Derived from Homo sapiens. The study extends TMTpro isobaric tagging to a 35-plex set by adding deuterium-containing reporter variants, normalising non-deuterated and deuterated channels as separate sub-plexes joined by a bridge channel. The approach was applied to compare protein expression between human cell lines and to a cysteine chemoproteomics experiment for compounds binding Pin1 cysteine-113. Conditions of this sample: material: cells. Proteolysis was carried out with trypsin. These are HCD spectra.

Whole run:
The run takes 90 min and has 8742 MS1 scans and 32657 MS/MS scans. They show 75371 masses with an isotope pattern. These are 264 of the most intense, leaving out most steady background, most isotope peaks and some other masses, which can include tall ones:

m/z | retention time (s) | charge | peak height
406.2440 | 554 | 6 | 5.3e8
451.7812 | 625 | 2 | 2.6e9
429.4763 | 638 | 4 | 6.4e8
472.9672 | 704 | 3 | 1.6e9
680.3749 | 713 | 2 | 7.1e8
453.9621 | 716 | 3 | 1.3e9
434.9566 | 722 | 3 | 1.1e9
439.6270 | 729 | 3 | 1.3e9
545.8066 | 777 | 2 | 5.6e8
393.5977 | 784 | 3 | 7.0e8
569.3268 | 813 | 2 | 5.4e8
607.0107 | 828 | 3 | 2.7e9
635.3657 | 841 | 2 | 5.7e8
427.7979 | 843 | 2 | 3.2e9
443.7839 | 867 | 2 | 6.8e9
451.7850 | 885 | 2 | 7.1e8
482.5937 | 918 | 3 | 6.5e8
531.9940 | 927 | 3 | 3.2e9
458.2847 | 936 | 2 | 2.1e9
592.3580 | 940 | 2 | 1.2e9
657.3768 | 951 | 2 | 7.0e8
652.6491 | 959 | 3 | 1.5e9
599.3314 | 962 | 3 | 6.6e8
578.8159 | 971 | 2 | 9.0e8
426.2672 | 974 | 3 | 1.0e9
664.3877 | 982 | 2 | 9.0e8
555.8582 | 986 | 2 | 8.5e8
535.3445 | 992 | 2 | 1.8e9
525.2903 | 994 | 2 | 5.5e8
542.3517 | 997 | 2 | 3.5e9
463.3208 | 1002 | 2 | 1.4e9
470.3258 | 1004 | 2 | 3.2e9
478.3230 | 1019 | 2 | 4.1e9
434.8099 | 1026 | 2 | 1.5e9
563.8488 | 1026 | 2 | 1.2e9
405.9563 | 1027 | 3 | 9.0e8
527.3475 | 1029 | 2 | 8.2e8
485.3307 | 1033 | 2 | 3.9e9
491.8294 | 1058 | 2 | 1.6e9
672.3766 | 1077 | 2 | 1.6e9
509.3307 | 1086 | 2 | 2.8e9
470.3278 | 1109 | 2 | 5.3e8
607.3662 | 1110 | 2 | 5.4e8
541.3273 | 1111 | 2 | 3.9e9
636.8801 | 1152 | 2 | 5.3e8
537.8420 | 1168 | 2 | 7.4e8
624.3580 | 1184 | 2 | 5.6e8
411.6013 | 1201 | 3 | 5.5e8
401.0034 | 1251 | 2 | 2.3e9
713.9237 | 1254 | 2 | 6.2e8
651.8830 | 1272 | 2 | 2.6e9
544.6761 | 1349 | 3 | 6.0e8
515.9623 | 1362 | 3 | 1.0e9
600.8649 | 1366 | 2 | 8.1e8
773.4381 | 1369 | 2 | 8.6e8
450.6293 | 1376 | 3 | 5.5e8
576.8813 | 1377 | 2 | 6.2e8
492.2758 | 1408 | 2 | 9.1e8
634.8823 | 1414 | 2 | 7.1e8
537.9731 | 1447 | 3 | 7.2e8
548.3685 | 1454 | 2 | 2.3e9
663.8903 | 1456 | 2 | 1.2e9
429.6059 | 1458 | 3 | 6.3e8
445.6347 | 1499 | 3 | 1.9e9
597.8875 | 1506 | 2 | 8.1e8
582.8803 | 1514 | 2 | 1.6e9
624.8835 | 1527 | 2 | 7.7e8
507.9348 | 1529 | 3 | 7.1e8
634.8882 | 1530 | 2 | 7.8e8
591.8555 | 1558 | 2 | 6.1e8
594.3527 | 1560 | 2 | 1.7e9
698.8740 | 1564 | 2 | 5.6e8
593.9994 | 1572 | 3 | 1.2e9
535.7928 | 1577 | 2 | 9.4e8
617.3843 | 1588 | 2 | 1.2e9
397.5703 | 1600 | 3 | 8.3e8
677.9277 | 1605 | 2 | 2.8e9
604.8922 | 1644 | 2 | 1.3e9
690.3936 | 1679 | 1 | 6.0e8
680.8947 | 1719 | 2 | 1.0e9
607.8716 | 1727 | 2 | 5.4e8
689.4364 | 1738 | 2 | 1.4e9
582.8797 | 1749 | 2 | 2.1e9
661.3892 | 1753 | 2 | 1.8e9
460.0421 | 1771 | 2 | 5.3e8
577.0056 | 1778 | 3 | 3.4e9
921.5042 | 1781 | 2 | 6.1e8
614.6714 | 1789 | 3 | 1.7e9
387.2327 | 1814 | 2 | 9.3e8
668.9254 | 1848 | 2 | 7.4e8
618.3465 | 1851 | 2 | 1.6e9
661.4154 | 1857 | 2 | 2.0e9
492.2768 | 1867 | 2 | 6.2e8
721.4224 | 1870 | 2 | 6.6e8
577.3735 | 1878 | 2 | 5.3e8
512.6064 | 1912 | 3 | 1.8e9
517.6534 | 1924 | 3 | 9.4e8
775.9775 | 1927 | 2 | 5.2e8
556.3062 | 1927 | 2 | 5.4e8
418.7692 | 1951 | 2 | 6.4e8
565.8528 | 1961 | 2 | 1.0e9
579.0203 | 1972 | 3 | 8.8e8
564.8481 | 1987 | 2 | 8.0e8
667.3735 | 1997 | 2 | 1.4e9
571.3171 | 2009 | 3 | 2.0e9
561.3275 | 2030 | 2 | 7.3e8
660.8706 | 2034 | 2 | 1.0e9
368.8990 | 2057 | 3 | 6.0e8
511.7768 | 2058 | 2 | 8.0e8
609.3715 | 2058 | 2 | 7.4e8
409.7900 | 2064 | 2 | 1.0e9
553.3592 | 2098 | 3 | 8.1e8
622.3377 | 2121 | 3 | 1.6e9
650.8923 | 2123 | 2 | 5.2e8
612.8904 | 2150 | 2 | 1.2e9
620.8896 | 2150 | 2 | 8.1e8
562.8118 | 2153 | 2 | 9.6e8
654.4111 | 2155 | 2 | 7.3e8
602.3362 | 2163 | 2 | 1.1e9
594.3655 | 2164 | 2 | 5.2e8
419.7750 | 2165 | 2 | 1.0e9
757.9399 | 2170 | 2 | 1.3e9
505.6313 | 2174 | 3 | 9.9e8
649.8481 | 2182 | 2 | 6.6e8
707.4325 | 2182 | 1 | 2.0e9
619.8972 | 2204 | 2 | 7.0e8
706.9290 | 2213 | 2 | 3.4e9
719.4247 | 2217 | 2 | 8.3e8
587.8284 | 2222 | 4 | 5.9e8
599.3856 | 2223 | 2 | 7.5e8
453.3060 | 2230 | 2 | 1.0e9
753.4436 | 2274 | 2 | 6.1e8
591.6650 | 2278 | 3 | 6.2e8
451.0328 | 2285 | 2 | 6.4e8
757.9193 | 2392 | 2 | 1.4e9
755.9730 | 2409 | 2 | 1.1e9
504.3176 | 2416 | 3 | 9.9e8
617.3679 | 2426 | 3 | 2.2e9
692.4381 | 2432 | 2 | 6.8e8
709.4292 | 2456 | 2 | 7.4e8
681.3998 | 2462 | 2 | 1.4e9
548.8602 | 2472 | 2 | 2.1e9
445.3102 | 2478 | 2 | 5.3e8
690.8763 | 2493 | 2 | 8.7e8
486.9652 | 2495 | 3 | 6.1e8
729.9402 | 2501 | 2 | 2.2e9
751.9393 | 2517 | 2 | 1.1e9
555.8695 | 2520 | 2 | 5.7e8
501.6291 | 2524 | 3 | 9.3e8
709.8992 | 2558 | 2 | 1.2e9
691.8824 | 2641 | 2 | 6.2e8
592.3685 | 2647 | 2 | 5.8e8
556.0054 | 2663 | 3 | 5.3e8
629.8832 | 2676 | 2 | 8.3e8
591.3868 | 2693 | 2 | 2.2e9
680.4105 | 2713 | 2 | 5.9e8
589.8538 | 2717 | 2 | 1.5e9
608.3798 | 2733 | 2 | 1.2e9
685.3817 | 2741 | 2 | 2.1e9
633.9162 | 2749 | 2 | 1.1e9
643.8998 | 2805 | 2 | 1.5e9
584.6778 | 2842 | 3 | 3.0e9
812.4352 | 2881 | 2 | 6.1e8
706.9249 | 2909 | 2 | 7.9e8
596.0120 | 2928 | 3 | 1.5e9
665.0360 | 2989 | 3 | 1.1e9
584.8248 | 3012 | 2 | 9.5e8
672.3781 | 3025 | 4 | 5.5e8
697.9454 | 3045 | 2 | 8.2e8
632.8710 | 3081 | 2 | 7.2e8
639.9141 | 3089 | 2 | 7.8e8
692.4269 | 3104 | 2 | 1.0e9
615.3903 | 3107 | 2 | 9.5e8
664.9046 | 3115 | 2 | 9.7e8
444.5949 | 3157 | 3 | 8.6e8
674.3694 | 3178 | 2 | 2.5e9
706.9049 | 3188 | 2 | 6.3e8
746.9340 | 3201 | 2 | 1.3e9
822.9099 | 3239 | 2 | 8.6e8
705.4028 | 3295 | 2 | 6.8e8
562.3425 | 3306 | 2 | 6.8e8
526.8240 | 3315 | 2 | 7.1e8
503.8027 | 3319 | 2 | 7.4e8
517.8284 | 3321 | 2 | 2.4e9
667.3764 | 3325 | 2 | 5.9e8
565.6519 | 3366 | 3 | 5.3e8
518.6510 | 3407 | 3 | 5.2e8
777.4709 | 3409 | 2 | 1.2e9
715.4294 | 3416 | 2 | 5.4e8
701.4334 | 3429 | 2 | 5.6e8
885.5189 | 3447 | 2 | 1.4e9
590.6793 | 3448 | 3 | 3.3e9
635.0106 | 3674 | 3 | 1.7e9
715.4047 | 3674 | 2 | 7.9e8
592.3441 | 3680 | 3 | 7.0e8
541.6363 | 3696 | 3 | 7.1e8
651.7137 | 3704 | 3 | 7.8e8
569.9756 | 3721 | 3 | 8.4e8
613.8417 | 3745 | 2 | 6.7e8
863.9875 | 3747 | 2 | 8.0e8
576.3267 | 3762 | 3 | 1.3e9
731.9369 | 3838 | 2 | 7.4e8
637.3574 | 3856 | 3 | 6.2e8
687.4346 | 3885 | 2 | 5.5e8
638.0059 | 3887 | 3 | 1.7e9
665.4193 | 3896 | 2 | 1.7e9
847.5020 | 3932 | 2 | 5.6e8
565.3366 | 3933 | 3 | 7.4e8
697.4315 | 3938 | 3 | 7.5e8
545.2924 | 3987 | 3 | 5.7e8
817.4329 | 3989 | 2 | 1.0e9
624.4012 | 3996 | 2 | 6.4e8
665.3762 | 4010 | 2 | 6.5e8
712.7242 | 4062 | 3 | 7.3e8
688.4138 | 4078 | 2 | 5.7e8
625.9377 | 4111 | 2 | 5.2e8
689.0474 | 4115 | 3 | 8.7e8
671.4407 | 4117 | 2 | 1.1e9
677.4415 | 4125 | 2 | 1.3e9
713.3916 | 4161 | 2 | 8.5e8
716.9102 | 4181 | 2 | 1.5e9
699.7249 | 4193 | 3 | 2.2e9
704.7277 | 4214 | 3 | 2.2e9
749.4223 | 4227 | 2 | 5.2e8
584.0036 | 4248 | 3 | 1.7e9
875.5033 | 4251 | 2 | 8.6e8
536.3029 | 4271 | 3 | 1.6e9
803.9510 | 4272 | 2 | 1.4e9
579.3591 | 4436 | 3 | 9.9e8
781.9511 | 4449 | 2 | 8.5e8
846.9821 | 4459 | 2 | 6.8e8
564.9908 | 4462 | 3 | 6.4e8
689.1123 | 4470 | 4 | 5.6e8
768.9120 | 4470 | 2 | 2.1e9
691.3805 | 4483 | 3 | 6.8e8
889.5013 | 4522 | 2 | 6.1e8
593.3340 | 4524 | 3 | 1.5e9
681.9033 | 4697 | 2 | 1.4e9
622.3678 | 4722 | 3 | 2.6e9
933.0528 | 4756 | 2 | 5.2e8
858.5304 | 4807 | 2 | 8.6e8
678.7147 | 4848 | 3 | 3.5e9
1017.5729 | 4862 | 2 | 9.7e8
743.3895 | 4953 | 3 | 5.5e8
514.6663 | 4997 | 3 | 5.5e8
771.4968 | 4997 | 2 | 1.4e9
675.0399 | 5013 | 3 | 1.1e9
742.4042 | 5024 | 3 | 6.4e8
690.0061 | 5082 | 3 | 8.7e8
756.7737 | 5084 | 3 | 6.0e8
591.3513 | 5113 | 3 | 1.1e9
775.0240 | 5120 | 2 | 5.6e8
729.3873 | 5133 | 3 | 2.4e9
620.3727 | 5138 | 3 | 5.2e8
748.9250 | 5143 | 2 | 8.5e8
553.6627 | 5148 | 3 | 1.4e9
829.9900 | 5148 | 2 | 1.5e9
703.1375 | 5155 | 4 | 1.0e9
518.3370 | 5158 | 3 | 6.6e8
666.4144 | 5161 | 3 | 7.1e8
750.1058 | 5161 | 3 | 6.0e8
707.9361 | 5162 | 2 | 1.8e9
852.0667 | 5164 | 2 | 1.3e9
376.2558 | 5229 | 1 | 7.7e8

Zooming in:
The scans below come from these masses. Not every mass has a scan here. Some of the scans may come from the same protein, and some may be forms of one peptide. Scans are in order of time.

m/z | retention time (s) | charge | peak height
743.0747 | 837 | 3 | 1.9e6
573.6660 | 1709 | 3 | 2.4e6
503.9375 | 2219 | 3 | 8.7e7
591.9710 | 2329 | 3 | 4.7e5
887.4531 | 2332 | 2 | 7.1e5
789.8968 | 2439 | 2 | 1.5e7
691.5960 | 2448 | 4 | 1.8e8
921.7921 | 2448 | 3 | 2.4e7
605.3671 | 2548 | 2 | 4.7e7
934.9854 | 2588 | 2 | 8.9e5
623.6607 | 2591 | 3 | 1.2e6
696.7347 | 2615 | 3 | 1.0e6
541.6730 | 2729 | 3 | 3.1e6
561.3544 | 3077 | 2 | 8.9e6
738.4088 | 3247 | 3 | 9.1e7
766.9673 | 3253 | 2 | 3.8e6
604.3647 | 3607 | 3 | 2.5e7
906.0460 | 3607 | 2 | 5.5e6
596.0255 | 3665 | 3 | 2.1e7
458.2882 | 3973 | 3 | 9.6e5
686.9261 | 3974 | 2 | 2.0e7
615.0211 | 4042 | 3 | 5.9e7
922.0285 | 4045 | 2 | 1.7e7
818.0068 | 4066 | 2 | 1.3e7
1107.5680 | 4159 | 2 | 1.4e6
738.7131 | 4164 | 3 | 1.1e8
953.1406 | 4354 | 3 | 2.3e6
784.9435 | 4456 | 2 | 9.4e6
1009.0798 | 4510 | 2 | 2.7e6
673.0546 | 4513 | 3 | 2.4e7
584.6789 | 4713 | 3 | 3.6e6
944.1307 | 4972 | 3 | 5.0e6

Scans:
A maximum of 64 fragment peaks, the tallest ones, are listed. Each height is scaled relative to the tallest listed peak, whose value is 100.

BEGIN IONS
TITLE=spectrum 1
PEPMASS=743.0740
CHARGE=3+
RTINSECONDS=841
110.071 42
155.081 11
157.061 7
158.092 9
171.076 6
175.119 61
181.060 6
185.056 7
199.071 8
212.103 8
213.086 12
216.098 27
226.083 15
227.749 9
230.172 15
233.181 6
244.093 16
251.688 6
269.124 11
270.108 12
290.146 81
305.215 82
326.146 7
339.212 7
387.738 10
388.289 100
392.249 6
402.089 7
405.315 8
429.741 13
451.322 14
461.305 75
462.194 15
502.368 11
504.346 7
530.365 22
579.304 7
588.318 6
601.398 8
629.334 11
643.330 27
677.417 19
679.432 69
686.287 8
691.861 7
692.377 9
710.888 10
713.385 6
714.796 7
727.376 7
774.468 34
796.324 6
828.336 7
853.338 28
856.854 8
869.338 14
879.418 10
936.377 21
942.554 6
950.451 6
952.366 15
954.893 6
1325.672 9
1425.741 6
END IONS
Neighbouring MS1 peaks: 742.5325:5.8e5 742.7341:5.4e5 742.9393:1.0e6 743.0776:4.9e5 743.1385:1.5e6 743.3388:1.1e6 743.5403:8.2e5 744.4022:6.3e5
Hits:
- [+304.2071]-RGPQDGNQQPAPPEK[+304.2071] - 0.90
Ion assignments:
y1 +K[+304.2071]	451.322
y3 +PE	677.417
y3++	339.212
y4 +P	774.468
y4++	387.738
y6 +PA	942.554
b5++	429.741
b8++ +GNQ	579.304
b9++ +Q	643.330
b10++ +P	691.861
b11++ +A	727.376
whole tag	305.215

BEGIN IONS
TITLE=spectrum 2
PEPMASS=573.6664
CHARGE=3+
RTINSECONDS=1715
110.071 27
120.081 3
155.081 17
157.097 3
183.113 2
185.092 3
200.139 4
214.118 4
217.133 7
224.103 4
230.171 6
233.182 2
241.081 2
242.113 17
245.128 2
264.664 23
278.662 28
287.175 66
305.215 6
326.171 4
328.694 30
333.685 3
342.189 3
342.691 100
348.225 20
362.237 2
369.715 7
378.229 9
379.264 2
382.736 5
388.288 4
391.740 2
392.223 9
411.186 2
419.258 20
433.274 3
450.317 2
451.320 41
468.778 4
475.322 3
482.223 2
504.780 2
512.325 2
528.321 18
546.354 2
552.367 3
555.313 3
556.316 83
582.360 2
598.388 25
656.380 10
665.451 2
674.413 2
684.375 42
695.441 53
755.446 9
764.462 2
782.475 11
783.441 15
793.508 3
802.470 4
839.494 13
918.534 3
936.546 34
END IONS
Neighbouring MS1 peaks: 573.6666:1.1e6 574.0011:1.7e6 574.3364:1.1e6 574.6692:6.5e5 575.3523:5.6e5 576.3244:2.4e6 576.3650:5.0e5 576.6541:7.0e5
Hits:
- [+304.2071]-GGHQVPGSPFK[+304.2071] - 0.99
Ion assignments:
y1 +K[+304.2071]	451.320
y2 +F	598.388
y3 +P	695.441
y3++	348.225
y4 +S	782.475
y4++	391.740
y5 +G	839.494
y6 +P	936.546
y6++	468.778
b1 +[+304.2071]-G	362.237
b2 +G	419.258
b3 +H	556.316
b3++	278.662
b4 +Q	684.375
b4++	342.691
b5 +V	783.441
b5++	392.223
y4-H2O	764.462
y4-H2O++	382.736
y6-H2O	918.534
b4-H2O++	333.685
a3	528.321
a4	656.380
a5	755.446
int(PG)	155.081
int(SP-CO)	157.097
int(SP)	185.092
int(PF-CO)	217.133
int(PGS-H2O)	224.103
int(PGS)	242.113
int(PF)	245.128
Imm-H	110.071
Imm-F	120.081
whole tag	305.215

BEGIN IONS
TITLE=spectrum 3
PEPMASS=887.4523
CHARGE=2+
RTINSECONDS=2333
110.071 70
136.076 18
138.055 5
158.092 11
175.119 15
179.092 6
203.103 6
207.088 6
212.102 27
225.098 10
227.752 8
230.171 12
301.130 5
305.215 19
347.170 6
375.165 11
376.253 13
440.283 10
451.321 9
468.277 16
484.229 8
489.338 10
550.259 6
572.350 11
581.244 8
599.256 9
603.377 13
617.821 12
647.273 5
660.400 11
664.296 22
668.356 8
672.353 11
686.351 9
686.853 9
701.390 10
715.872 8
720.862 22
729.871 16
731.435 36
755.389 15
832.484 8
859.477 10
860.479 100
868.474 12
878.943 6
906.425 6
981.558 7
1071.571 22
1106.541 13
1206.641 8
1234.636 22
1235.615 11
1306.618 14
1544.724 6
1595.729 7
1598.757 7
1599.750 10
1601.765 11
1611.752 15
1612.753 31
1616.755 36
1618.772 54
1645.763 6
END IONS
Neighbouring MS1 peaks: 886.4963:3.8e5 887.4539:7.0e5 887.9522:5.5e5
Hits:
- [+304.2071]-YAESILENGSSSGR - 0.99
Ion assignments:
y1 +R	175.119
y6	550.259
y7 +N	664.296
y9 +LE	906.425
y11 +SI	1106.541
y13 +AE	1306.618
b1 +[+304.2071]-Y	468.277
b3 +AE	668.356
b4 +S	755.389
b5 +I	868.474
b6 +L	981.558
y1-NH3	158.092
y7-NH3	647.273
a1	440.283
parent-NH3++	878.943
Imm-Y	136.076
whole tag	305.215

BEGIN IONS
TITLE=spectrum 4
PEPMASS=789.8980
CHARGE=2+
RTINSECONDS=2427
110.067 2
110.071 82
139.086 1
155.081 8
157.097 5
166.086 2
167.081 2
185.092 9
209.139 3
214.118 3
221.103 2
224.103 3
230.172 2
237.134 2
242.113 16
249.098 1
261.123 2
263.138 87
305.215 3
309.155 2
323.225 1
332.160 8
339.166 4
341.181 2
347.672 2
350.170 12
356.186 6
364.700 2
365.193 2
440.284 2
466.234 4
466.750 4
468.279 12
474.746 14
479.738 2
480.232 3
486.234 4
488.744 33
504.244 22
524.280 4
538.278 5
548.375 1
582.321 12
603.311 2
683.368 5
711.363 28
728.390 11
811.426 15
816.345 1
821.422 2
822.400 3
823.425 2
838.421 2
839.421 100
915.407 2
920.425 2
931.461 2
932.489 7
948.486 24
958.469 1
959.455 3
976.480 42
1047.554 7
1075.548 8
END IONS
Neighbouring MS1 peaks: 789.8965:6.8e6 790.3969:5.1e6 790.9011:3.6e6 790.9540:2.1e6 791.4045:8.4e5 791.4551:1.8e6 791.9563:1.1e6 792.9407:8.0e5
Hits:
- [+304.2071]-YNEQHVPGSPF - 0.99
Ion assignments:
y1 +F	166.086
y2 +P	263.138
y3 +S	350.170
y5 +PG	504.244
y6 +V	603.311
b1 +[+304.2071]-Y	468.279
b2 +N	582.321
b3 +E	711.363
b4 +Q	839.421
b5 +H	976.480
b5++	488.744
b6 +V	1075.548
b6++	538.278
y3-H2O	332.160
y5-H2O	486.234
b4-NH3	822.400
b5-H2O	958.469
b5-NH3	959.455
b5-H2O++	479.738
b5-NH3++	480.232
a1	440.284
a3	683.368
a4	811.426
a5	948.486
a6	1047.554
int(PG)	155.081
int(SP-CO)	157.097
int(SP-H2O)	167.081
int(SP)	185.092
int(HV-CO)	209.139
int(PGS-H2O)	224.103
int(HV)	237.134
int(PGS)	242.113
int(PGSP)	339.166
int(VPGS)	341.181
int(QHV)	365.193
Imm-H	110.071
whole tag	305.215

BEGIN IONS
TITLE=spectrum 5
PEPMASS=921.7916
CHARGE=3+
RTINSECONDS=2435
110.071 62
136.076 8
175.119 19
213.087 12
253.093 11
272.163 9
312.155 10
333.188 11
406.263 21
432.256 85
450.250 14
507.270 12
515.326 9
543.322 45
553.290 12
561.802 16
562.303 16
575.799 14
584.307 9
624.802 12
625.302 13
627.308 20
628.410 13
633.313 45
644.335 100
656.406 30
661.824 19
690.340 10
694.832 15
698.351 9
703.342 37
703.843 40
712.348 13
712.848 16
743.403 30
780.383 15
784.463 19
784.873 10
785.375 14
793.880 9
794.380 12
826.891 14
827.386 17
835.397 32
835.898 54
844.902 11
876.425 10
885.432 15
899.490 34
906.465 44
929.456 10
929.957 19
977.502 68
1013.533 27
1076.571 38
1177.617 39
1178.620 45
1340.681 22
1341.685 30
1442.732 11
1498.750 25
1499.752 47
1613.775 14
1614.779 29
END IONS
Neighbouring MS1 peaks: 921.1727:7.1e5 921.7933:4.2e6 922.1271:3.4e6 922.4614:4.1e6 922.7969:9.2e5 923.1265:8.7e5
Hits:
- [+304.2071]-THIQDNHDGTYTVAYVPDVTGR - 0.99
Ion assignments:
y1 +R	175.119
y3 +TG	333.188
y4 +V	432.256
y6 +PD	644.335
y7 +V	743.403
y8 +Y	906.465
y9 +A	977.502
y10 +V	1076.571
y11 +T	1177.617
y12 +Y	1340.681
y14 +GT	1498.750
y15 +D	1613.775
b1 +[+304.2071]-T	406.263
b2 +H	543.322
b2++	272.163
b3 +I	656.406
b4 +Q	784.463
b5 +D	899.490
b5++	450.250
b6 +N	1013.533
b6++	507.270
b7++ +H	575.799
b8++ +D	633.313
b9++ +G	661.824
b10++ +T	712.348
b11++ +Y	793.880
b14++ +TVA	929.456
y6-NH3	627.308
y13-NH3++	712.848
b8-NH3++	624.802
b10-H2O++	703.342
b11-H2O++	784.873
b12-H2O++	835.397
a2	515.326
a3	628.410
int(PD)	213.087
int(HD)	253.093
int(VPD)	312.155
Imm-H	110.071
Imm-Y	136.076
b8-NH3++ isotope	625.302
b10-H2O++ isotope	703.843
b11-H2O++ isotope	785.375
b11++ isotope	794.380
b12-H2O++ isotope	835.898
b14++ isotope	929.957
y11 isotope	1178.620
y12 isotope	1341.685

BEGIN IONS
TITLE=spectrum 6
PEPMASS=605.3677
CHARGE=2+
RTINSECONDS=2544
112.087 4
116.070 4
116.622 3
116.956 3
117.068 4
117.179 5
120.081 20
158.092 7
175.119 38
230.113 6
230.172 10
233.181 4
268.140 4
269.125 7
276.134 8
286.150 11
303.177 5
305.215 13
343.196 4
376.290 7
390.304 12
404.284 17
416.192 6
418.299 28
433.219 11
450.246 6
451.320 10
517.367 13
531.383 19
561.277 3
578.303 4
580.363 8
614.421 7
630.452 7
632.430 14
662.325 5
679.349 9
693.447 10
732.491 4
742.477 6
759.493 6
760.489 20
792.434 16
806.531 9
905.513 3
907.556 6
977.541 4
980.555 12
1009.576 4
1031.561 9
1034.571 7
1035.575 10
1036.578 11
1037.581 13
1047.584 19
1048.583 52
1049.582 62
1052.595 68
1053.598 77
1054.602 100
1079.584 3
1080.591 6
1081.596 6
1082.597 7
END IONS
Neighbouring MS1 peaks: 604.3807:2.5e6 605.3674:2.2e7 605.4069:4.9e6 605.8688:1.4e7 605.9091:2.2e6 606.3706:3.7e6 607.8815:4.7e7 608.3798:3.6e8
Hits:
- [+304.2071]-IITQFQR - 0.99
Ion assignments:
y1 +R	175.119
y2 +Q	303.177
y3 +F	450.246
y4 +Q	578.303
y5 +T	679.349
y6 +I	792.434
b1 +[+304.2071]-I	418.299
b2 +I	531.383
b3 +T	632.430
b4 +Q	760.489
b5 +F	907.556
y1-NH3	158.092
y2-NH3	286.150
y3-NH3	433.219
y4-NH3	561.277
y5-NH3	662.325
b3-H2O	614.421
b4-H2O	742.477
a1	390.304
a4	732.491
int(ITQ)	343.196
Imm-R-NH3	112.087
Imm-F	120.081
whole tag	305.215

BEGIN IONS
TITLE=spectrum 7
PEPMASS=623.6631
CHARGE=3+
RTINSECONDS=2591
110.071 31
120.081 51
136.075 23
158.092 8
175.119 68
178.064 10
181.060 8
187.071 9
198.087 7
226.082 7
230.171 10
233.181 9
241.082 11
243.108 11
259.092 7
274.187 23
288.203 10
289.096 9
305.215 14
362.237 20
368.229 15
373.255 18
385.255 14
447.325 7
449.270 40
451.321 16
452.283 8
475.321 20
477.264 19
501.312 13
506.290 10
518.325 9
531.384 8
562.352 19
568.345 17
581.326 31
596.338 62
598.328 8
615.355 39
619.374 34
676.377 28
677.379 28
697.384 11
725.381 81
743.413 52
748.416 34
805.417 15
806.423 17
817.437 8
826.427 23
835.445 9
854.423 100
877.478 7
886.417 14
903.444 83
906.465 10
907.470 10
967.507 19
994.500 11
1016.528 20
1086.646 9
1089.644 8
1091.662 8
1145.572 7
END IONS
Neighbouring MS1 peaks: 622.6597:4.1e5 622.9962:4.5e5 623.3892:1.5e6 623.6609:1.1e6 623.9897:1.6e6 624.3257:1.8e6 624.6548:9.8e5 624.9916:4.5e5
Hits:
- [+304.2071]-GISGEQSTEGSFPLR - 0.90
- [+304.2071]-GISGESQTEGSFPLR - 0.05
Ion assignments, assuming the first:
y1 +R	175.119
y2 +L	288.203
y3 +P	385.255
y6 +GSF	676.377
y7 +E	805.417
y8 +T	906.465
b1 +[+304.2071]-G	362.237
b2 +I	475.321
b3 +S	562.352
b4 +G	619.374
b5 +E	748.416
y1-NH3	158.092
y3-NH3	368.229
a2	447.325
Imm-F	120.081
whole tag	305.215
y8 isotope	907.470

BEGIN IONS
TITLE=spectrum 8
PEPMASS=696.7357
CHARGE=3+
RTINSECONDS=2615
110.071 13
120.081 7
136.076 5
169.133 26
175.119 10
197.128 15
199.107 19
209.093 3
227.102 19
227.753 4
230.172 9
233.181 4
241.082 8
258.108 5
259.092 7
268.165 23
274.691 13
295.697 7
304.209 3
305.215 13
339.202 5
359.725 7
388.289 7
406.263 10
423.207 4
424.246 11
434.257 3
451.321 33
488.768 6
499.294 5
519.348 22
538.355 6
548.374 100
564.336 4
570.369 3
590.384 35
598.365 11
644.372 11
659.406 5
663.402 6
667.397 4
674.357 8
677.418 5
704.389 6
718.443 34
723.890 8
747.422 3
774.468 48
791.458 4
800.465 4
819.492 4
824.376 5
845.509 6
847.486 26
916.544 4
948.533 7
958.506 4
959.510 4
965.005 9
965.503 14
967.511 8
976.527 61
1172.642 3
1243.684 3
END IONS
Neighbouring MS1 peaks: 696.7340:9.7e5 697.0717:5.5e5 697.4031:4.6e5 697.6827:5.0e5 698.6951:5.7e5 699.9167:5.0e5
Hits:
- [+304.2071]-TLAQEEPVAAPEPK[+304.2071] - 0.99
Ion assignments:
y1 +K[+304.2071]	451.321
y2 +P	548.374
y2++	274.691
y3 +E	677.418
y4 +P	774.468
y5 +A	845.509
y6 +A	916.544
b1 +[+304.2071]-T	406.263
b2 +L	519.348
b3 +A	590.384
b4 +Q	718.443
b5 +E	847.486
b6 +E	976.527
b8 +PV	1172.642
b9 +A	1243.684
y3-H2O	659.406
b6-NH3	959.510
a5	819.492
a6	948.533
int(PV-CO)	169.133
int(PV)	197.128
int(EP-CO)	199.107
int(EP-H2O)	209.093
int(EP)	227.102
int(EE-H2O)	241.082
int(QE)	258.108
int(EE)	259.092
int(PVA)	268.165
int(PVAA)	339.202
whole tag	305.215

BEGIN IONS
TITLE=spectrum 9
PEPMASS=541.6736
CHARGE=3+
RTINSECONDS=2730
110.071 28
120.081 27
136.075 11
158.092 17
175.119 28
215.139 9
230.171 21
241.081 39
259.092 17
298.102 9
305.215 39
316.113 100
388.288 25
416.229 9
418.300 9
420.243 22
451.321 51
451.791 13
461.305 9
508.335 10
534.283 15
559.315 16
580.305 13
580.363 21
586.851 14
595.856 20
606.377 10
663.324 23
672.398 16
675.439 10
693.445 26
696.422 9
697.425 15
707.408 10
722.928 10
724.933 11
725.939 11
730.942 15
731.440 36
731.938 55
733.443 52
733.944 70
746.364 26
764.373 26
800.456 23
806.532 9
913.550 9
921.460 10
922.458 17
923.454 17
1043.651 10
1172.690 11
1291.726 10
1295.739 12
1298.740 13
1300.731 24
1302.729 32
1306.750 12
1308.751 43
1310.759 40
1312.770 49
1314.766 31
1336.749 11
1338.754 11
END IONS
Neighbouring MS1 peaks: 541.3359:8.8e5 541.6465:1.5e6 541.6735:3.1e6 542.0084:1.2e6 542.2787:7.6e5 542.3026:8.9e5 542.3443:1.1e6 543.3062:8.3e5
Hits:
- [+304.2071]-DRLQLLEK[+304.2071] - 0.99
Ion assignments:
y1 +K[+304.2071]	451.321
y2 +E	580.363
y3 +L	693.445
y4 +L	806.532
b1 +[+304.2071]-D	420.243
b6	1043.651
b7 +E	1172.690
b7++	586.851
y3-H2O	675.439
b2-NH3	559.315
b3-NH3	672.398
b4-NH3	800.456
b5-NH3	913.550
whole tag	305.215

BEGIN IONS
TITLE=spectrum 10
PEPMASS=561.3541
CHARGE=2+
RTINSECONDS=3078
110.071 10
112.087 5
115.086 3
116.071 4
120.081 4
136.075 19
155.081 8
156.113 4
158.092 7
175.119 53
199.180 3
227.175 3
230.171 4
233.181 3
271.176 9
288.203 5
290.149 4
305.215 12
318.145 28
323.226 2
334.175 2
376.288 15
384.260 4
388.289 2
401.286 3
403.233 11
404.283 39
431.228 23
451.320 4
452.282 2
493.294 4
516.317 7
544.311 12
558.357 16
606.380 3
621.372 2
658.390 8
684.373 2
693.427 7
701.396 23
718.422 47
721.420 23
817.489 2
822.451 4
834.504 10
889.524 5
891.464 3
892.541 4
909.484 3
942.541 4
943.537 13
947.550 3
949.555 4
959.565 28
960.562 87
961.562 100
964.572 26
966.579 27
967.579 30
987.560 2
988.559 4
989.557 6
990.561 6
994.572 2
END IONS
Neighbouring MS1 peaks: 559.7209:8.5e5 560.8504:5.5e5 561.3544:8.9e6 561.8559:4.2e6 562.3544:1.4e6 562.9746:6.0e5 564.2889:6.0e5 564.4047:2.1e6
Hits:
- [+304.2071]-VPGYLLR - 0.99
Ion assignments:
y1 +R	175.119
y2 +L	288.203
y3 +L	401.286
y5 +GY	621.372
y6 +P	718.422
b1 +[+304.2071]-V	404.283
b3 +PG	558.357
b4 +Y	721.420
b5 +L	834.504
y1-NH3	158.092
y2-NH3	271.176
y3-NH3	384.260
y6-NH3	701.396
a1	376.288
a4	693.427
int(PGY)	318.145
int(GYL)	334.175
int(PGYL)	431.228
int(PGYLL)	544.311
Imm-R-NH3	112.087
Imm-Y	136.075
whole tag	305.215

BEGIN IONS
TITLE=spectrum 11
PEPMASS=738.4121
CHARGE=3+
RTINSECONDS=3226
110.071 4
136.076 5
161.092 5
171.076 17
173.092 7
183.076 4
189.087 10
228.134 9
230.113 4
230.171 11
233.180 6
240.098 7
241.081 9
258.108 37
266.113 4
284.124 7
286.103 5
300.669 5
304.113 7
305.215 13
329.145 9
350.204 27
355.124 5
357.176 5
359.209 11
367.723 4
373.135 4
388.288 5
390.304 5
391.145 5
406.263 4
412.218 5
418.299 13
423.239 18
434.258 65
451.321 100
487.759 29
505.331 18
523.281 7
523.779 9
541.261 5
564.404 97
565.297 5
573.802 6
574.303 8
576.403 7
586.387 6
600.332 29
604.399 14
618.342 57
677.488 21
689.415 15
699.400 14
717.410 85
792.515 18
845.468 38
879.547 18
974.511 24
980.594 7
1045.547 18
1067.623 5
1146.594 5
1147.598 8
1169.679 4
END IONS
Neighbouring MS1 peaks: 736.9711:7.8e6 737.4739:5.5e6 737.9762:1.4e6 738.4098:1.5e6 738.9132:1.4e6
Hits:
- [+304.2071]-EPSVQEATSTSDILK[+304.2071] - 0.99
Ion assignments:
y1 +K[+304.2071]	451.321
y2 +L	564.404
y3 +I	677.488
y4 +D	792.515
y5 +S	879.547
y6 +T	980.594
y7 +S	1067.623
b1 +[+304.2071]-E	434.258
b3 +PS	618.342
b4 +V	717.410
b5 +Q	845.468
b6 +E	974.511
b7 +A	1045.547
b8 +T	1146.594
b3-H2O	600.332
b4-H2O	699.400
a1	406.263
a4	689.415
int(TS-CO)	161.092
int(TS-H2O)	171.076
int(AT)	173.092
int(TS)	189.087
int(VQ)	228.134
int(QE-CO)	230.113
int(QE-H2O)	240.098
int(QE)	258.108
int(TSD-H2O)	286.103
int(TSD)	304.113
int(QEA)	329.145
int(VQE)	357.176
int(STSD)	391.145
int(PSVQ)	412.218
int(PSVQE)	541.261
whole tag	305.215

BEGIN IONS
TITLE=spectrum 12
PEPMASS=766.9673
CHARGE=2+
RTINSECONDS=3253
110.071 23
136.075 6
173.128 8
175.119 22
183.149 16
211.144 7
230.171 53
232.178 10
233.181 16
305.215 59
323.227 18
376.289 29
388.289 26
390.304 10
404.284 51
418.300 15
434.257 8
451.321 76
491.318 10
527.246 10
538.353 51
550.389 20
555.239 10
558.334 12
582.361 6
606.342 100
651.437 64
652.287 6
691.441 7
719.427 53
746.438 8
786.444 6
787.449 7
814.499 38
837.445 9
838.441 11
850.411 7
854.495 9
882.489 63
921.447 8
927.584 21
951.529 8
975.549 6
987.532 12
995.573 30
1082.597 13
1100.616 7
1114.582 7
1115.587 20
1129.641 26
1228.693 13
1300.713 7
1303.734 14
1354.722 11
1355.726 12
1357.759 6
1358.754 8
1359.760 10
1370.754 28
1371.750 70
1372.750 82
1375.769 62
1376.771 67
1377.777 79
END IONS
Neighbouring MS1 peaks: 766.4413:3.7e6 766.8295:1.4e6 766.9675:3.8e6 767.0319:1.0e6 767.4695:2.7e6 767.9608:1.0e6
Hits:
- [+304.2071]-VSDIYLSK[+304.2071] - 0.90
Ion assignments:
y1 +K[+304.2071]	451.321
y2 +S	538.353
y3 +L	651.437
y4 +Y	814.499
y5 +I	927.584
y7 +SD	1129.641
b1 +[+304.2071]-V	404.284
b2 +S	491.318
b3 +D	606.342
b4 +I	719.427
b5 +Y	882.489
b6 +L	995.573
b7 +S	1082.597
a1	376.289
a5	854.495
Imm-Y	136.075
whole tag	305.215

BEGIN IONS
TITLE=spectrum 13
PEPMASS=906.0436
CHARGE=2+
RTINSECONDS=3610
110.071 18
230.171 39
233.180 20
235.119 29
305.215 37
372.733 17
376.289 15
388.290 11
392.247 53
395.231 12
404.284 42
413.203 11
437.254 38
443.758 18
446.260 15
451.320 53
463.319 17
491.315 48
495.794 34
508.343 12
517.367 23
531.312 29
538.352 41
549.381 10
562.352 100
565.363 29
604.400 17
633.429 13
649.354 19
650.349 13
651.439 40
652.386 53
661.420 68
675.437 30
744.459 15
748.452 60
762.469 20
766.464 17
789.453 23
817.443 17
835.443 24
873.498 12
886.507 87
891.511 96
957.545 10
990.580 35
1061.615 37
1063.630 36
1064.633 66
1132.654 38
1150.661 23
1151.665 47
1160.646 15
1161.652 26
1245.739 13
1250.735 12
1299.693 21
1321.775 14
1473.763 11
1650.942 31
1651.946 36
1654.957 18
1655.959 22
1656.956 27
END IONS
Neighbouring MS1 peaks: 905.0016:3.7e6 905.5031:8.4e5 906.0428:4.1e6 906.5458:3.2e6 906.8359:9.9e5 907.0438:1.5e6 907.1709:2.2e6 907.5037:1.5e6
Hits:
- [+304.2071]-SVAVSPSLDLSK[+304.2071] - 0.99
Ion assignments:
y1 +K[+304.2071]	451.320
y2 +S	538.352
y3 +L	651.439
y4 +D	766.464
y7 +PSL	1063.630
y8 +S	1150.661
b1 +[+304.2071]-S	392.247
b2 +V	491.315
b3 +A	562.352
b4 +V	661.420
b5 +S	748.452
b9	1160.646
y3-H2O	633.429
y8-H2O	1132.654
a2	463.319
int(PSLD)	413.203
whole tag	305.215

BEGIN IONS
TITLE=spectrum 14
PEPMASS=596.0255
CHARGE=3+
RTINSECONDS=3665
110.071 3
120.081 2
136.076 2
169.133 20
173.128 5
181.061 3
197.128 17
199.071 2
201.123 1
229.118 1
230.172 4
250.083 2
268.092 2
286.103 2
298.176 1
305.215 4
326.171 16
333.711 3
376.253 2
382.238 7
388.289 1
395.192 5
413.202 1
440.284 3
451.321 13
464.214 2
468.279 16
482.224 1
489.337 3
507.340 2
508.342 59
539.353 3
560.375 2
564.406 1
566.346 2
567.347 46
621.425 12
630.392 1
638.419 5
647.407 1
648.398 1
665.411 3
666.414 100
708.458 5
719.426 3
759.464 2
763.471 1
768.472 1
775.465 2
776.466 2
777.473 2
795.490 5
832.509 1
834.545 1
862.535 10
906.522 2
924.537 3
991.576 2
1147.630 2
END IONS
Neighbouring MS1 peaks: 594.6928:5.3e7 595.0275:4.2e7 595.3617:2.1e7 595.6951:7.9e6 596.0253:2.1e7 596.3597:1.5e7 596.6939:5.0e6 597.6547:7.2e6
Hits:
- [+304.2071]-YVVPVESSLGK[+304.2071] - 0.99
Ion assignments:
y1 +K[+304.2071]	451.321
y2 +G	508.342
y3 +L	621.425
y4 +S	708.458
y5 +S	795.490
y6 +E	924.537
b1 +[+304.2071]-Y	468.279
b2 +V	567.347
b3 +V	666.414
b4 +P	763.471
b5 +V	862.535
b6 +E	991.576
y5-H2O	777.473
y6-H2O	906.522
b8-H2O	1147.630
a1	440.284
a2	539.353
a3	638.419
a5	834.545
int(VP-CO)	169.133
int(SL-CO)	173.128
int(VP)	197.128
int(SL)	201.123
int(VE)	229.118
int(PVE)	326.171
int(PVES)	413.202
Imm-Y	136.076
whole tag	305.215

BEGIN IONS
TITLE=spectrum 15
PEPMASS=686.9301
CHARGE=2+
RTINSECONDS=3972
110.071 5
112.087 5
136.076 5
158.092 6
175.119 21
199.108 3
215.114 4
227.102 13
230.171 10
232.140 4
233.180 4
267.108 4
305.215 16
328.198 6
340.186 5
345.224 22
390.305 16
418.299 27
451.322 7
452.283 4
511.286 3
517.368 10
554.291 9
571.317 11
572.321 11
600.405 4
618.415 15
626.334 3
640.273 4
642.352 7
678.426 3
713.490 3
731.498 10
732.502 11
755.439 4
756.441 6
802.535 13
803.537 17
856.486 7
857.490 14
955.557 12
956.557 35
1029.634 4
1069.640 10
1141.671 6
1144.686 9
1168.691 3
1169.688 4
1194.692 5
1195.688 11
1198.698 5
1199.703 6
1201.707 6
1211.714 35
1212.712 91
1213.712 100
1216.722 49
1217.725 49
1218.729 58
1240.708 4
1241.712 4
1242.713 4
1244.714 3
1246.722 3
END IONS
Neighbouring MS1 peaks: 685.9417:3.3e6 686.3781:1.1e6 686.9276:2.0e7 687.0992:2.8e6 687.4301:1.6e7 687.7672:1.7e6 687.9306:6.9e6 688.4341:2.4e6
Hits:
- [+304.2071]-IVTLAPELGR - 0.99
Ion assignments:
y1 +R	175.119
y2 +G	232.140
y3 +L	345.224
y5 +PE	571.317
y6 +A	642.352
y7 +L	755.439
y8 +T	856.486
y9 +V	955.557
b1 +[+304.2071]-I	418.299
b2 +V	517.368
b3 +T	618.415
b4 +L	731.498
b5 +A	802.535
y1-NH3	158.092
y2-NH3	215.114
y3-NH3	328.198
y5-NH3	554.291
b3-H2O	600.405
b4-H2O	713.490
a1	390.305
int(PEL)	340.186
Imm-R-NH3	112.087
whole tag	305.215

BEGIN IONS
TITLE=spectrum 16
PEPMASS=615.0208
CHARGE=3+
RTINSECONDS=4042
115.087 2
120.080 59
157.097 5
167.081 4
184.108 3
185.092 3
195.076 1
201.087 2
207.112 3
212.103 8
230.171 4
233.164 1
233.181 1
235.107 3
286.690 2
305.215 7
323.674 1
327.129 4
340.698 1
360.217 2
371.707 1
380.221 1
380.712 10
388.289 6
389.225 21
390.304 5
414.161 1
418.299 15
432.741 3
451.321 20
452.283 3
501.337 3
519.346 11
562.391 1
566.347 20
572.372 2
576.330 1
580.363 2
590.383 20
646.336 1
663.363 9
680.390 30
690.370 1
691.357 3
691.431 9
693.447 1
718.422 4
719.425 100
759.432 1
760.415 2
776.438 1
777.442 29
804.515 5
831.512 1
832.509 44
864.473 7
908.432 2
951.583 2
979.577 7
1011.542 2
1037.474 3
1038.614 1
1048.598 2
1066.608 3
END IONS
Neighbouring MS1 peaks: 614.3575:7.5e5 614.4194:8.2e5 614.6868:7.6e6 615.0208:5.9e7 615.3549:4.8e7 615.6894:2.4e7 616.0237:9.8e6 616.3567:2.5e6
Hits:
- [+304.2071]-ITAEIFSPNDK[+304.2071] - 0.99
Ion assignments:
y1 +K[+304.2071]	451.321
y2 +D	566.347
y3 +N	680.390
y3++	340.698
y4 +P	777.442
y4++	389.225
y5 +S	864.473
y5++	432.741
y6 +F	1011.542
b1 +[+304.2071]-I	418.299
b2 +T	519.346
b3 +A	590.383
b4 +E	719.425
b5 +I	832.509
b6 +F	979.577
b7 +S	1066.608
y3-NH3	663.363
y4-H2O	759.432
y4-NH3	760.415
y4-H2O++	380.221
y4-NH3++	380.712
b2-H2O	501.337
b3-H2O	572.372
b7-H2O	1048.598
a1	390.304
a3	562.391
a4	691.431
a5	804.515
a6	951.583
a7	1038.614
int(SP-CO)	157.097
int(SP-H2O)	167.081
int(PN-CO)	184.108
int(SP)	185.092
int(AE)	201.087
int(FS-CO)	207.112
int(PN)	212.103
int(FS)	235.107
int(PND)	327.129
int(SPND)	414.161
Imm-F	120.080
whole tag	305.215

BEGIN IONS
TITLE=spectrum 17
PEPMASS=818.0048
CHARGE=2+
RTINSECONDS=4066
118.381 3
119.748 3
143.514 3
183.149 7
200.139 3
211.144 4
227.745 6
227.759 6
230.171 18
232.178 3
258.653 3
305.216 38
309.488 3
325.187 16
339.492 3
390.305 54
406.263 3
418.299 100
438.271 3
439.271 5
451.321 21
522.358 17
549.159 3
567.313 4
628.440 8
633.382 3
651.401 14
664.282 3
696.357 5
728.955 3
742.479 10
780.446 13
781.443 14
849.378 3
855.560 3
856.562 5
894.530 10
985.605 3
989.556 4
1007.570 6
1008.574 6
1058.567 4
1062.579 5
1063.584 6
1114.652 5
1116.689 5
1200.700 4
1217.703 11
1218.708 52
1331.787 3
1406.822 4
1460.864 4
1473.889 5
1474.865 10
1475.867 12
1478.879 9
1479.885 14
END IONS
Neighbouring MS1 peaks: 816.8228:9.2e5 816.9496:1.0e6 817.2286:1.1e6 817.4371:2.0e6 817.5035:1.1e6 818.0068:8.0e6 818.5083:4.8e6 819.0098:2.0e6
Hits:
- [+304.2071]-LPLNIEEAK[+304.2071] - 0.99
Ion assignments:
y1 +K[+304.2071]	451.321
y2 +A	522.358
y3 +E	651.401
y4 +E	780.446
y6 +NI	1007.570
y8 +PL	1217.703
b1 +[+304.2071]-L	418.299
b3 +PL	628.440
b4 +N	742.479
b5 +I	855.560
y6-H2O	989.556
a1	390.305
int(PL-CO)	183.149
int(PL)	211.144
int(PLN)	325.187
int(PLNI)	438.271
int(PLNIE)	567.313
int(PLNIEE)	696.357
whole tag	305.216
y6 isotope	1008.574

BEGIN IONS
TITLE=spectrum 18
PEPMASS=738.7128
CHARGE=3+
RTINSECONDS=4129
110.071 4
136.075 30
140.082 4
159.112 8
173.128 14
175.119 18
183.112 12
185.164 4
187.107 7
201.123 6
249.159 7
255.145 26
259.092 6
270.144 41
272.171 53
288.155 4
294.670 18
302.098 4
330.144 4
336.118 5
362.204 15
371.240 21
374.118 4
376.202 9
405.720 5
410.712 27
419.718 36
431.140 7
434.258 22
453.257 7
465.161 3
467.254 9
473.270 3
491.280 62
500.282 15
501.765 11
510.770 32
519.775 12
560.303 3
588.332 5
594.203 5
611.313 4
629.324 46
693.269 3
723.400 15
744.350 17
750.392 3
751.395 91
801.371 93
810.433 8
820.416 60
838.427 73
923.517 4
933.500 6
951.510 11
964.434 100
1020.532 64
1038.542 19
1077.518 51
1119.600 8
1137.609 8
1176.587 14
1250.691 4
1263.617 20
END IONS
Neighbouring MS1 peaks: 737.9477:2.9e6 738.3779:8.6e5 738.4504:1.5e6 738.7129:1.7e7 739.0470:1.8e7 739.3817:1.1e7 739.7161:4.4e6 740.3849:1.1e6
Hits:
- [+304.2071]-EGPYSISVLYGDEEVPR - 0.99
Ion assignments:
y1 +R	175.119
y2 +P	272.171
y3 +V	371.240
y4 +E	500.282
y5 +E	629.324
y6 +D	744.350
y7 +G	801.371
y8 +Y	964.434
y9 +L	1077.518
y10 +V	1176.587
y11 +S	1263.617
b1 +[+304.2071]-E	434.258
b2 +G	491.280
b3 +P	588.332
b4 +Y	751.395
b5 +S	838.427
b6 +I	951.510
b7 +S	1038.542
b8 +V	1137.609
b9 +L	1250.691
y2-NH3	255.145
y5-H2O	611.313
b2-H2O	473.270
b5-H2O	820.416
b6-H2O	933.500
b7-H2O	1020.532
b8-H2O	1119.600
a4	723.400
a5	810.433
a6	923.517
int(SV-CO)	159.112
int(SI-CO)	173.128
int(SI-H2O)	183.112
int(SV)	187.107
int(SI)	201.123
int(EE)	259.092
int(SIS-H2O)	270.144
int(SIS)	288.155
int(GDE)	302.098
int(YGD)	336.118
int(DEE)	374.118
int(GDEE)	431.140
int(YGDE)	465.161
Imm-Y	136.075

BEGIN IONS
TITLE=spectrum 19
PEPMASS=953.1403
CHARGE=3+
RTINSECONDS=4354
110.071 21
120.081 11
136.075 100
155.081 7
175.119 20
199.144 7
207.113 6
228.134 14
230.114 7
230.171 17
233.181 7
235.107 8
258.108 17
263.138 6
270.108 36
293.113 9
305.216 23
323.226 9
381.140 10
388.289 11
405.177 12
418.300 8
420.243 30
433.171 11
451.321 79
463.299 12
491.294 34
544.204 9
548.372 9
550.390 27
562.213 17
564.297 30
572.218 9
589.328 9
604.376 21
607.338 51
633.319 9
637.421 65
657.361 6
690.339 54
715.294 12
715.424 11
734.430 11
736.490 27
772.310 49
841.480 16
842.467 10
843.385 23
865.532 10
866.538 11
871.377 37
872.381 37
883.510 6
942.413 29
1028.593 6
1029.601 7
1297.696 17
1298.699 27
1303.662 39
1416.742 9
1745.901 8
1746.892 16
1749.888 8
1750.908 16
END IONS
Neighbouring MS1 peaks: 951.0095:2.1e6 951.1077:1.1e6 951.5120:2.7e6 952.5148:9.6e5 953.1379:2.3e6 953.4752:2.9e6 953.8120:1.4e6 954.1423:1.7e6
Hits:
- [+304.2071]-DGSC[+47.9847]GVAYVVQEPGDYEVSVK[+304.2071] - 0.90
Ion assignments:
y1 +K[+304.2071]	451.321
y2 +V	550.390
y3 +S	637.421
y4 +V	736.490
y5 +E	865.532
y6 +Y	1028.593
y9 +PGD	1297.696
b1 +[+304.2071]-D	420.243
b3 +GS	564.297
b4 +C[+47.9847]	715.294
b5 +G	772.310
b6 +V	871.377
b7 +A	942.413
a6	843.385
int(PG)	155.081
int(VV)	199.144
int(AY-CO)	207.113
int(VQ)	228.134
int(QE-CO)	230.114
int(AY)	235.107
int(QE)	258.108
int(YV)	263.138
int(PGD)	270.108
int(YE)	293.113
int(PGDY)	433.171
int(PGDYE)	562.213
Imm-Y	136.075
whole tag	305.216
b6 isotope	872.381
y6 isotope	1029.601
y9 isotope	1298.699

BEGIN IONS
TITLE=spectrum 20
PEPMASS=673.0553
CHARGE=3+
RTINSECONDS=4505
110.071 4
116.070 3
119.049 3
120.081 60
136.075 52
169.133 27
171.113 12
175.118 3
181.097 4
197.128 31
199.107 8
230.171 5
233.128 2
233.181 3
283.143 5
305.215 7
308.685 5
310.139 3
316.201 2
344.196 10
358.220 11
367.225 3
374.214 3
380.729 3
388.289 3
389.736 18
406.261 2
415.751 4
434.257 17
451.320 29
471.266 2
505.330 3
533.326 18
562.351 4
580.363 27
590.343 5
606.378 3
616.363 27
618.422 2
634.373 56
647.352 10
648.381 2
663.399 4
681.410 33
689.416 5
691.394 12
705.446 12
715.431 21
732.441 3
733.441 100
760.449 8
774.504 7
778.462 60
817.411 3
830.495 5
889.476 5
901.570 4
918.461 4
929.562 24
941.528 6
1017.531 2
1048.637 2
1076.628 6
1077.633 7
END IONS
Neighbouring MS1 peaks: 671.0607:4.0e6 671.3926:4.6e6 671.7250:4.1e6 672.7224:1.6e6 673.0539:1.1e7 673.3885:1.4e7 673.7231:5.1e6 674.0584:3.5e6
Hits:
- [+304.2071]-EVTVPVFYPTEK[+304.2071] - 0.99
Ion assignments:
y1 +K[+304.2071]	451.320
y2 +E	580.363
y3 +T	681.410
y4 +P	778.462
y4++	389.736
y5 +Y	941.528
y5++	471.266
b1 +[+304.2071]-E	434.257
b2 +V	533.326
b3 +T	634.373
b4 +V	733.441
b5 +P	830.495
b6 +V	929.562
b7 +F	1076.628
y2-H2O	562.351
y3-H2O	663.399
y4-H2O	760.449
y4-H2O++	380.729
b3-H2O	616.363
b4-H2O	715.431
a1	406.261
a2	505.330
a3	606.378
a4	705.446
a6	901.570
a7	1048.637
int(VP-CO)	169.133
int(PT-CO)	171.113
int(PT-H2O)	181.097
int(VP)	197.128
int(PT)	199.107
int(PVF)	344.196
Imm-F	120.081
Imm-Y	136.075
whole tag	305.215
b7 isotope	1077.633

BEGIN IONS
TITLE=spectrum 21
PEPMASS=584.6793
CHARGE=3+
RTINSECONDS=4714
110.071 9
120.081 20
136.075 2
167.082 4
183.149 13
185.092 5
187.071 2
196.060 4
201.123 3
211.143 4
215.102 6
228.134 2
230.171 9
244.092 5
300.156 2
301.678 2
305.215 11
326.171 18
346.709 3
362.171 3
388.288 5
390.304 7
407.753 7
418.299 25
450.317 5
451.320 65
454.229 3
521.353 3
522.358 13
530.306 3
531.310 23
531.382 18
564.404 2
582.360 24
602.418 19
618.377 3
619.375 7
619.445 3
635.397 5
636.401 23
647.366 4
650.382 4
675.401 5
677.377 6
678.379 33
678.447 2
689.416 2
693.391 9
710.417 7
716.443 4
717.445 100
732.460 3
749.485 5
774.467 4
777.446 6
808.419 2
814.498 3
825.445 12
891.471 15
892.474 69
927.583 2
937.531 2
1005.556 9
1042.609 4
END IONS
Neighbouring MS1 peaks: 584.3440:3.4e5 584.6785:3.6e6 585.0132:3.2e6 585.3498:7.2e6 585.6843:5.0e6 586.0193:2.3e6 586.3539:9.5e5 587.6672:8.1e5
Hits:
- [+304.2071]-ILADPLDQMK[+304.2071] - 0.99
Ion assignments:
y1 +K[+304.2071]	451.320
y2 +M	582.360
y3 +Q	710.417
y4 +D	825.445
b1 +[+304.2071]-I	418.299
b2 +L	531.382
b3 +A	602.418
b4 +D	717.445
b5 +P	814.498
b6 +L	927.583
b7 +D	1042.609
y3-NH3	693.391
y4-NH3	808.419
a1	390.304
int(PL-CO)	183.149
int(AD)	187.071
int(PL)	211.143
int(DQ)	244.092
int(LAD)	300.156
int(DPL)	326.171
int(PLDQ)	454.229
whole tag	305.215

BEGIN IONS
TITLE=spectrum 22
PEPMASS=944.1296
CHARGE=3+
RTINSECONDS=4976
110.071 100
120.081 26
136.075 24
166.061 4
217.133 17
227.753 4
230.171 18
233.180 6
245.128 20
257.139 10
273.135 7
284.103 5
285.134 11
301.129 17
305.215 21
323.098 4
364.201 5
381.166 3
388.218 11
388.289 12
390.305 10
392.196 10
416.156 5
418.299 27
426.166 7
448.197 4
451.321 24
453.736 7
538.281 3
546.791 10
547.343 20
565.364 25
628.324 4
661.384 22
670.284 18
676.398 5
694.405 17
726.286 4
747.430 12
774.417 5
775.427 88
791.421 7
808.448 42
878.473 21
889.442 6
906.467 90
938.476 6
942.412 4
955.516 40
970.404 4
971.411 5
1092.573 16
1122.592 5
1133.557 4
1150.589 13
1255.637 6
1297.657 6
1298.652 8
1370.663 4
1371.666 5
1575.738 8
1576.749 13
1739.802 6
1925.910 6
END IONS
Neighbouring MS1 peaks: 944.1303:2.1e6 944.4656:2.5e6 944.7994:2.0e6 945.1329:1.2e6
Hits:
- [+304.2071]-LENNMPFFYDYHFNENK[+304.2071] - 0.99
Ion assignments:
y1 +K[+304.2071]	451.321
y2 +N	565.364
y3 +E	694.405
y4 +N	808.448
y5 +F	955.516
y6 +H	1092.573
y6++	546.791
y7 +Y	1255.637
y7++	628.324
y8 +D	1370.663
b1 +[+304.2071]-L	418.299
b2 +E	547.343
b3 +N	661.384
b4 +N	775.427
b5 +M	906.467
b7 +PF	1150.589
b8 +F	1297.657
b10 +YD	1575.738
y3-H2O	676.398
y4-NH3	791.421
y6-NH3++	538.281
b5-NH3	889.442
b7-NH3	1133.557
a1	390.305
a4	747.430
a5	878.473
a7	1122.592
int(PF-CO)	217.133
int(PF)	245.128
int(HF-CO)	257.139
int(YH-CO)	273.135
int(HF)	285.134
int(YH)	301.129
int(PFF)	392.196
int(DYH)	416.156
int(FYD)	426.166
int(YHF)	448.197
int(PFFYD)	670.284
Imm-H	110.071
Imm-F	120.081
Imm-Y	136.075
whole tag	305.215
b8 isotope	1298.652
y8 isotope	1371.666
b10 isotope	1576.749

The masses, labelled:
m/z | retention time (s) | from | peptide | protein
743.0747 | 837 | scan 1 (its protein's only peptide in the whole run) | [+304.2071]-RGPQDGNQQPAPPEK[+304.2071] | PLEKHO1 (rests on one peptide)
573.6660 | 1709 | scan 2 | [+304.2071]-GGHQVPGSPFK[+304.2071] | FLNA
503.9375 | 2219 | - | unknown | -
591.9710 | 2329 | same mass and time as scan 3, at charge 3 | [+304.2071]-YAESILENGSSSGR | HECTD4
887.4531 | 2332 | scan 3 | [+304.2071]-YAESILENGSSSGR | HECTD4
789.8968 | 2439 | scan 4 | [+304.2071]-YNEQHVPGSPF | FLNA
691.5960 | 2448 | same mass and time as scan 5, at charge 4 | [+304.2071]-THIQDNHDGTYTVAYVPDVTGR | FLNA
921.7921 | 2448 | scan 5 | [+304.2071]-THIQDNHDGTYTVAYVPDVTGR | FLNA
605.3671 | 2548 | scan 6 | [+304.2071]-IITQFQR | APAF1
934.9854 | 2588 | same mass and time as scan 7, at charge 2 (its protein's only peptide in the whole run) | [+304.2071]-GISGEQSTEGSFPLR | LTBP1 (rests on one peptide)
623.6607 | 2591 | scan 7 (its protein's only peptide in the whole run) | [+304.2071]-GISGEQSTEGSFPLR | LTBP1 (rests on one peptide)
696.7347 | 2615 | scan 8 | [+304.2071]-TLAQEEPVAAPEPK[+304.2071] | SRRM1
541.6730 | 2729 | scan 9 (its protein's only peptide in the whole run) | [+304.2071]-DRLQLLEK[+304.2071] | SPAST (rests on one peptide)
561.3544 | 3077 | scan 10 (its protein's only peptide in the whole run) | [+304.2071]-VPGYLLR | FAM110A (rests on one peptide)
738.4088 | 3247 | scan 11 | [+304.2071]-EPSVQEATSTSDILK[+304.2071] | SRRM1
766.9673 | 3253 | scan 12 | [+304.2071]-VSDIYLSK[+304.2071] | HECTD4
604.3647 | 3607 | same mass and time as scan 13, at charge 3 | [+304.2071]-SVAVSPSLDLSK[+304.2071] | FLNA
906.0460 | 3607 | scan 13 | [+304.2071]-SVAVSPSLDLSK[+304.2071] | FLNA
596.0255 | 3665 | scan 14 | [+304.2071]-YVVPVESSLGK[+304.2071] | APAF1
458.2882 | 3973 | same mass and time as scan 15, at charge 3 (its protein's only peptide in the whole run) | [+304.2071]-IVTLAPELGR | AMDHD2 (rests on one peptide)
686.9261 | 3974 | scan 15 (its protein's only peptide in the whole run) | [+304.2071]-IVTLAPELGR | AMDHD2 (rests on one peptide)
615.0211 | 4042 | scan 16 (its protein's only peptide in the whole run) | [+304.2071]-ITAEIFSPNDK[+304.2071] | OSBPL9 (rests on one peptide)
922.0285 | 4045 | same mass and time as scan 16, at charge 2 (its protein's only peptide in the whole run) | [+304.2071]-ITAEIFSPNDK[+304.2071] | OSBPL9 (rests on one peptide)
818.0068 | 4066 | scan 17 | [+304.2071]-LPLNIEEAK[+304.2071] | APAF1
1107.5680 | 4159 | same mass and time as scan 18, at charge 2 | [+304.2071]-EGPYSISVLYGDEEVPR | FLNA
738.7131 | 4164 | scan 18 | [+304.2071]-EGPYSISVLYGDEEVPR | FLNA
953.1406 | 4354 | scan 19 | [+304.2071]-DGSC[+47.9847]GVAYVVQEPGDYEVSVK[+304.2071] | FLNA
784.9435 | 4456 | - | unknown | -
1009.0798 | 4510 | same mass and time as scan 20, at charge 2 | [+304.2071]-EVTVPVFYPTEK[+304.2071] | MCAM
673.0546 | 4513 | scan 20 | [+304.2071]-EVTVPVFYPTEK[+304.2071] | MCAM
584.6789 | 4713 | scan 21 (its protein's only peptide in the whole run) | [+304.2071]-ILADPLDQMK[+304.2071] | RTN1 (rests on one peptide)
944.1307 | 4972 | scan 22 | [+304.2071]-LENNMPFFYDYHFNENK[+304.2071] | HECTD4

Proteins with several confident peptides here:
- Scans 2, 4, 5, 13, 18 and 19: 6 peptides of Filamin-A (FLNA, P21333). These scans cover residues 962-973, 1429-1439, 1516-1532, 1594-1615, 1938-1948 and 2290-2310 of its 2647 residues.
- Scans 3, 12 and 22: 3 peptides of Probable E3 ubiquitin-protein ligase HECTD4 (HECTD4, Q9Y4D8). These scans cover residues 980-996, 1705-1718 and 3276-3283 of its 3996 residues.
- Scans 6, 14 and 17: 3 peptides of Apoptotic protease-activating factor 1 (APAF1, O14727). These scans cover residues 216-224, 278-288 and 460-466 of its 1248 residues.
- Scans 8 and 11: 2 peptides of Serine/arginine repetitive matrix protein 1 (SRRM1, Q8IYB3). These scans cover residues 232-246 and 856-869 of its 904 residues.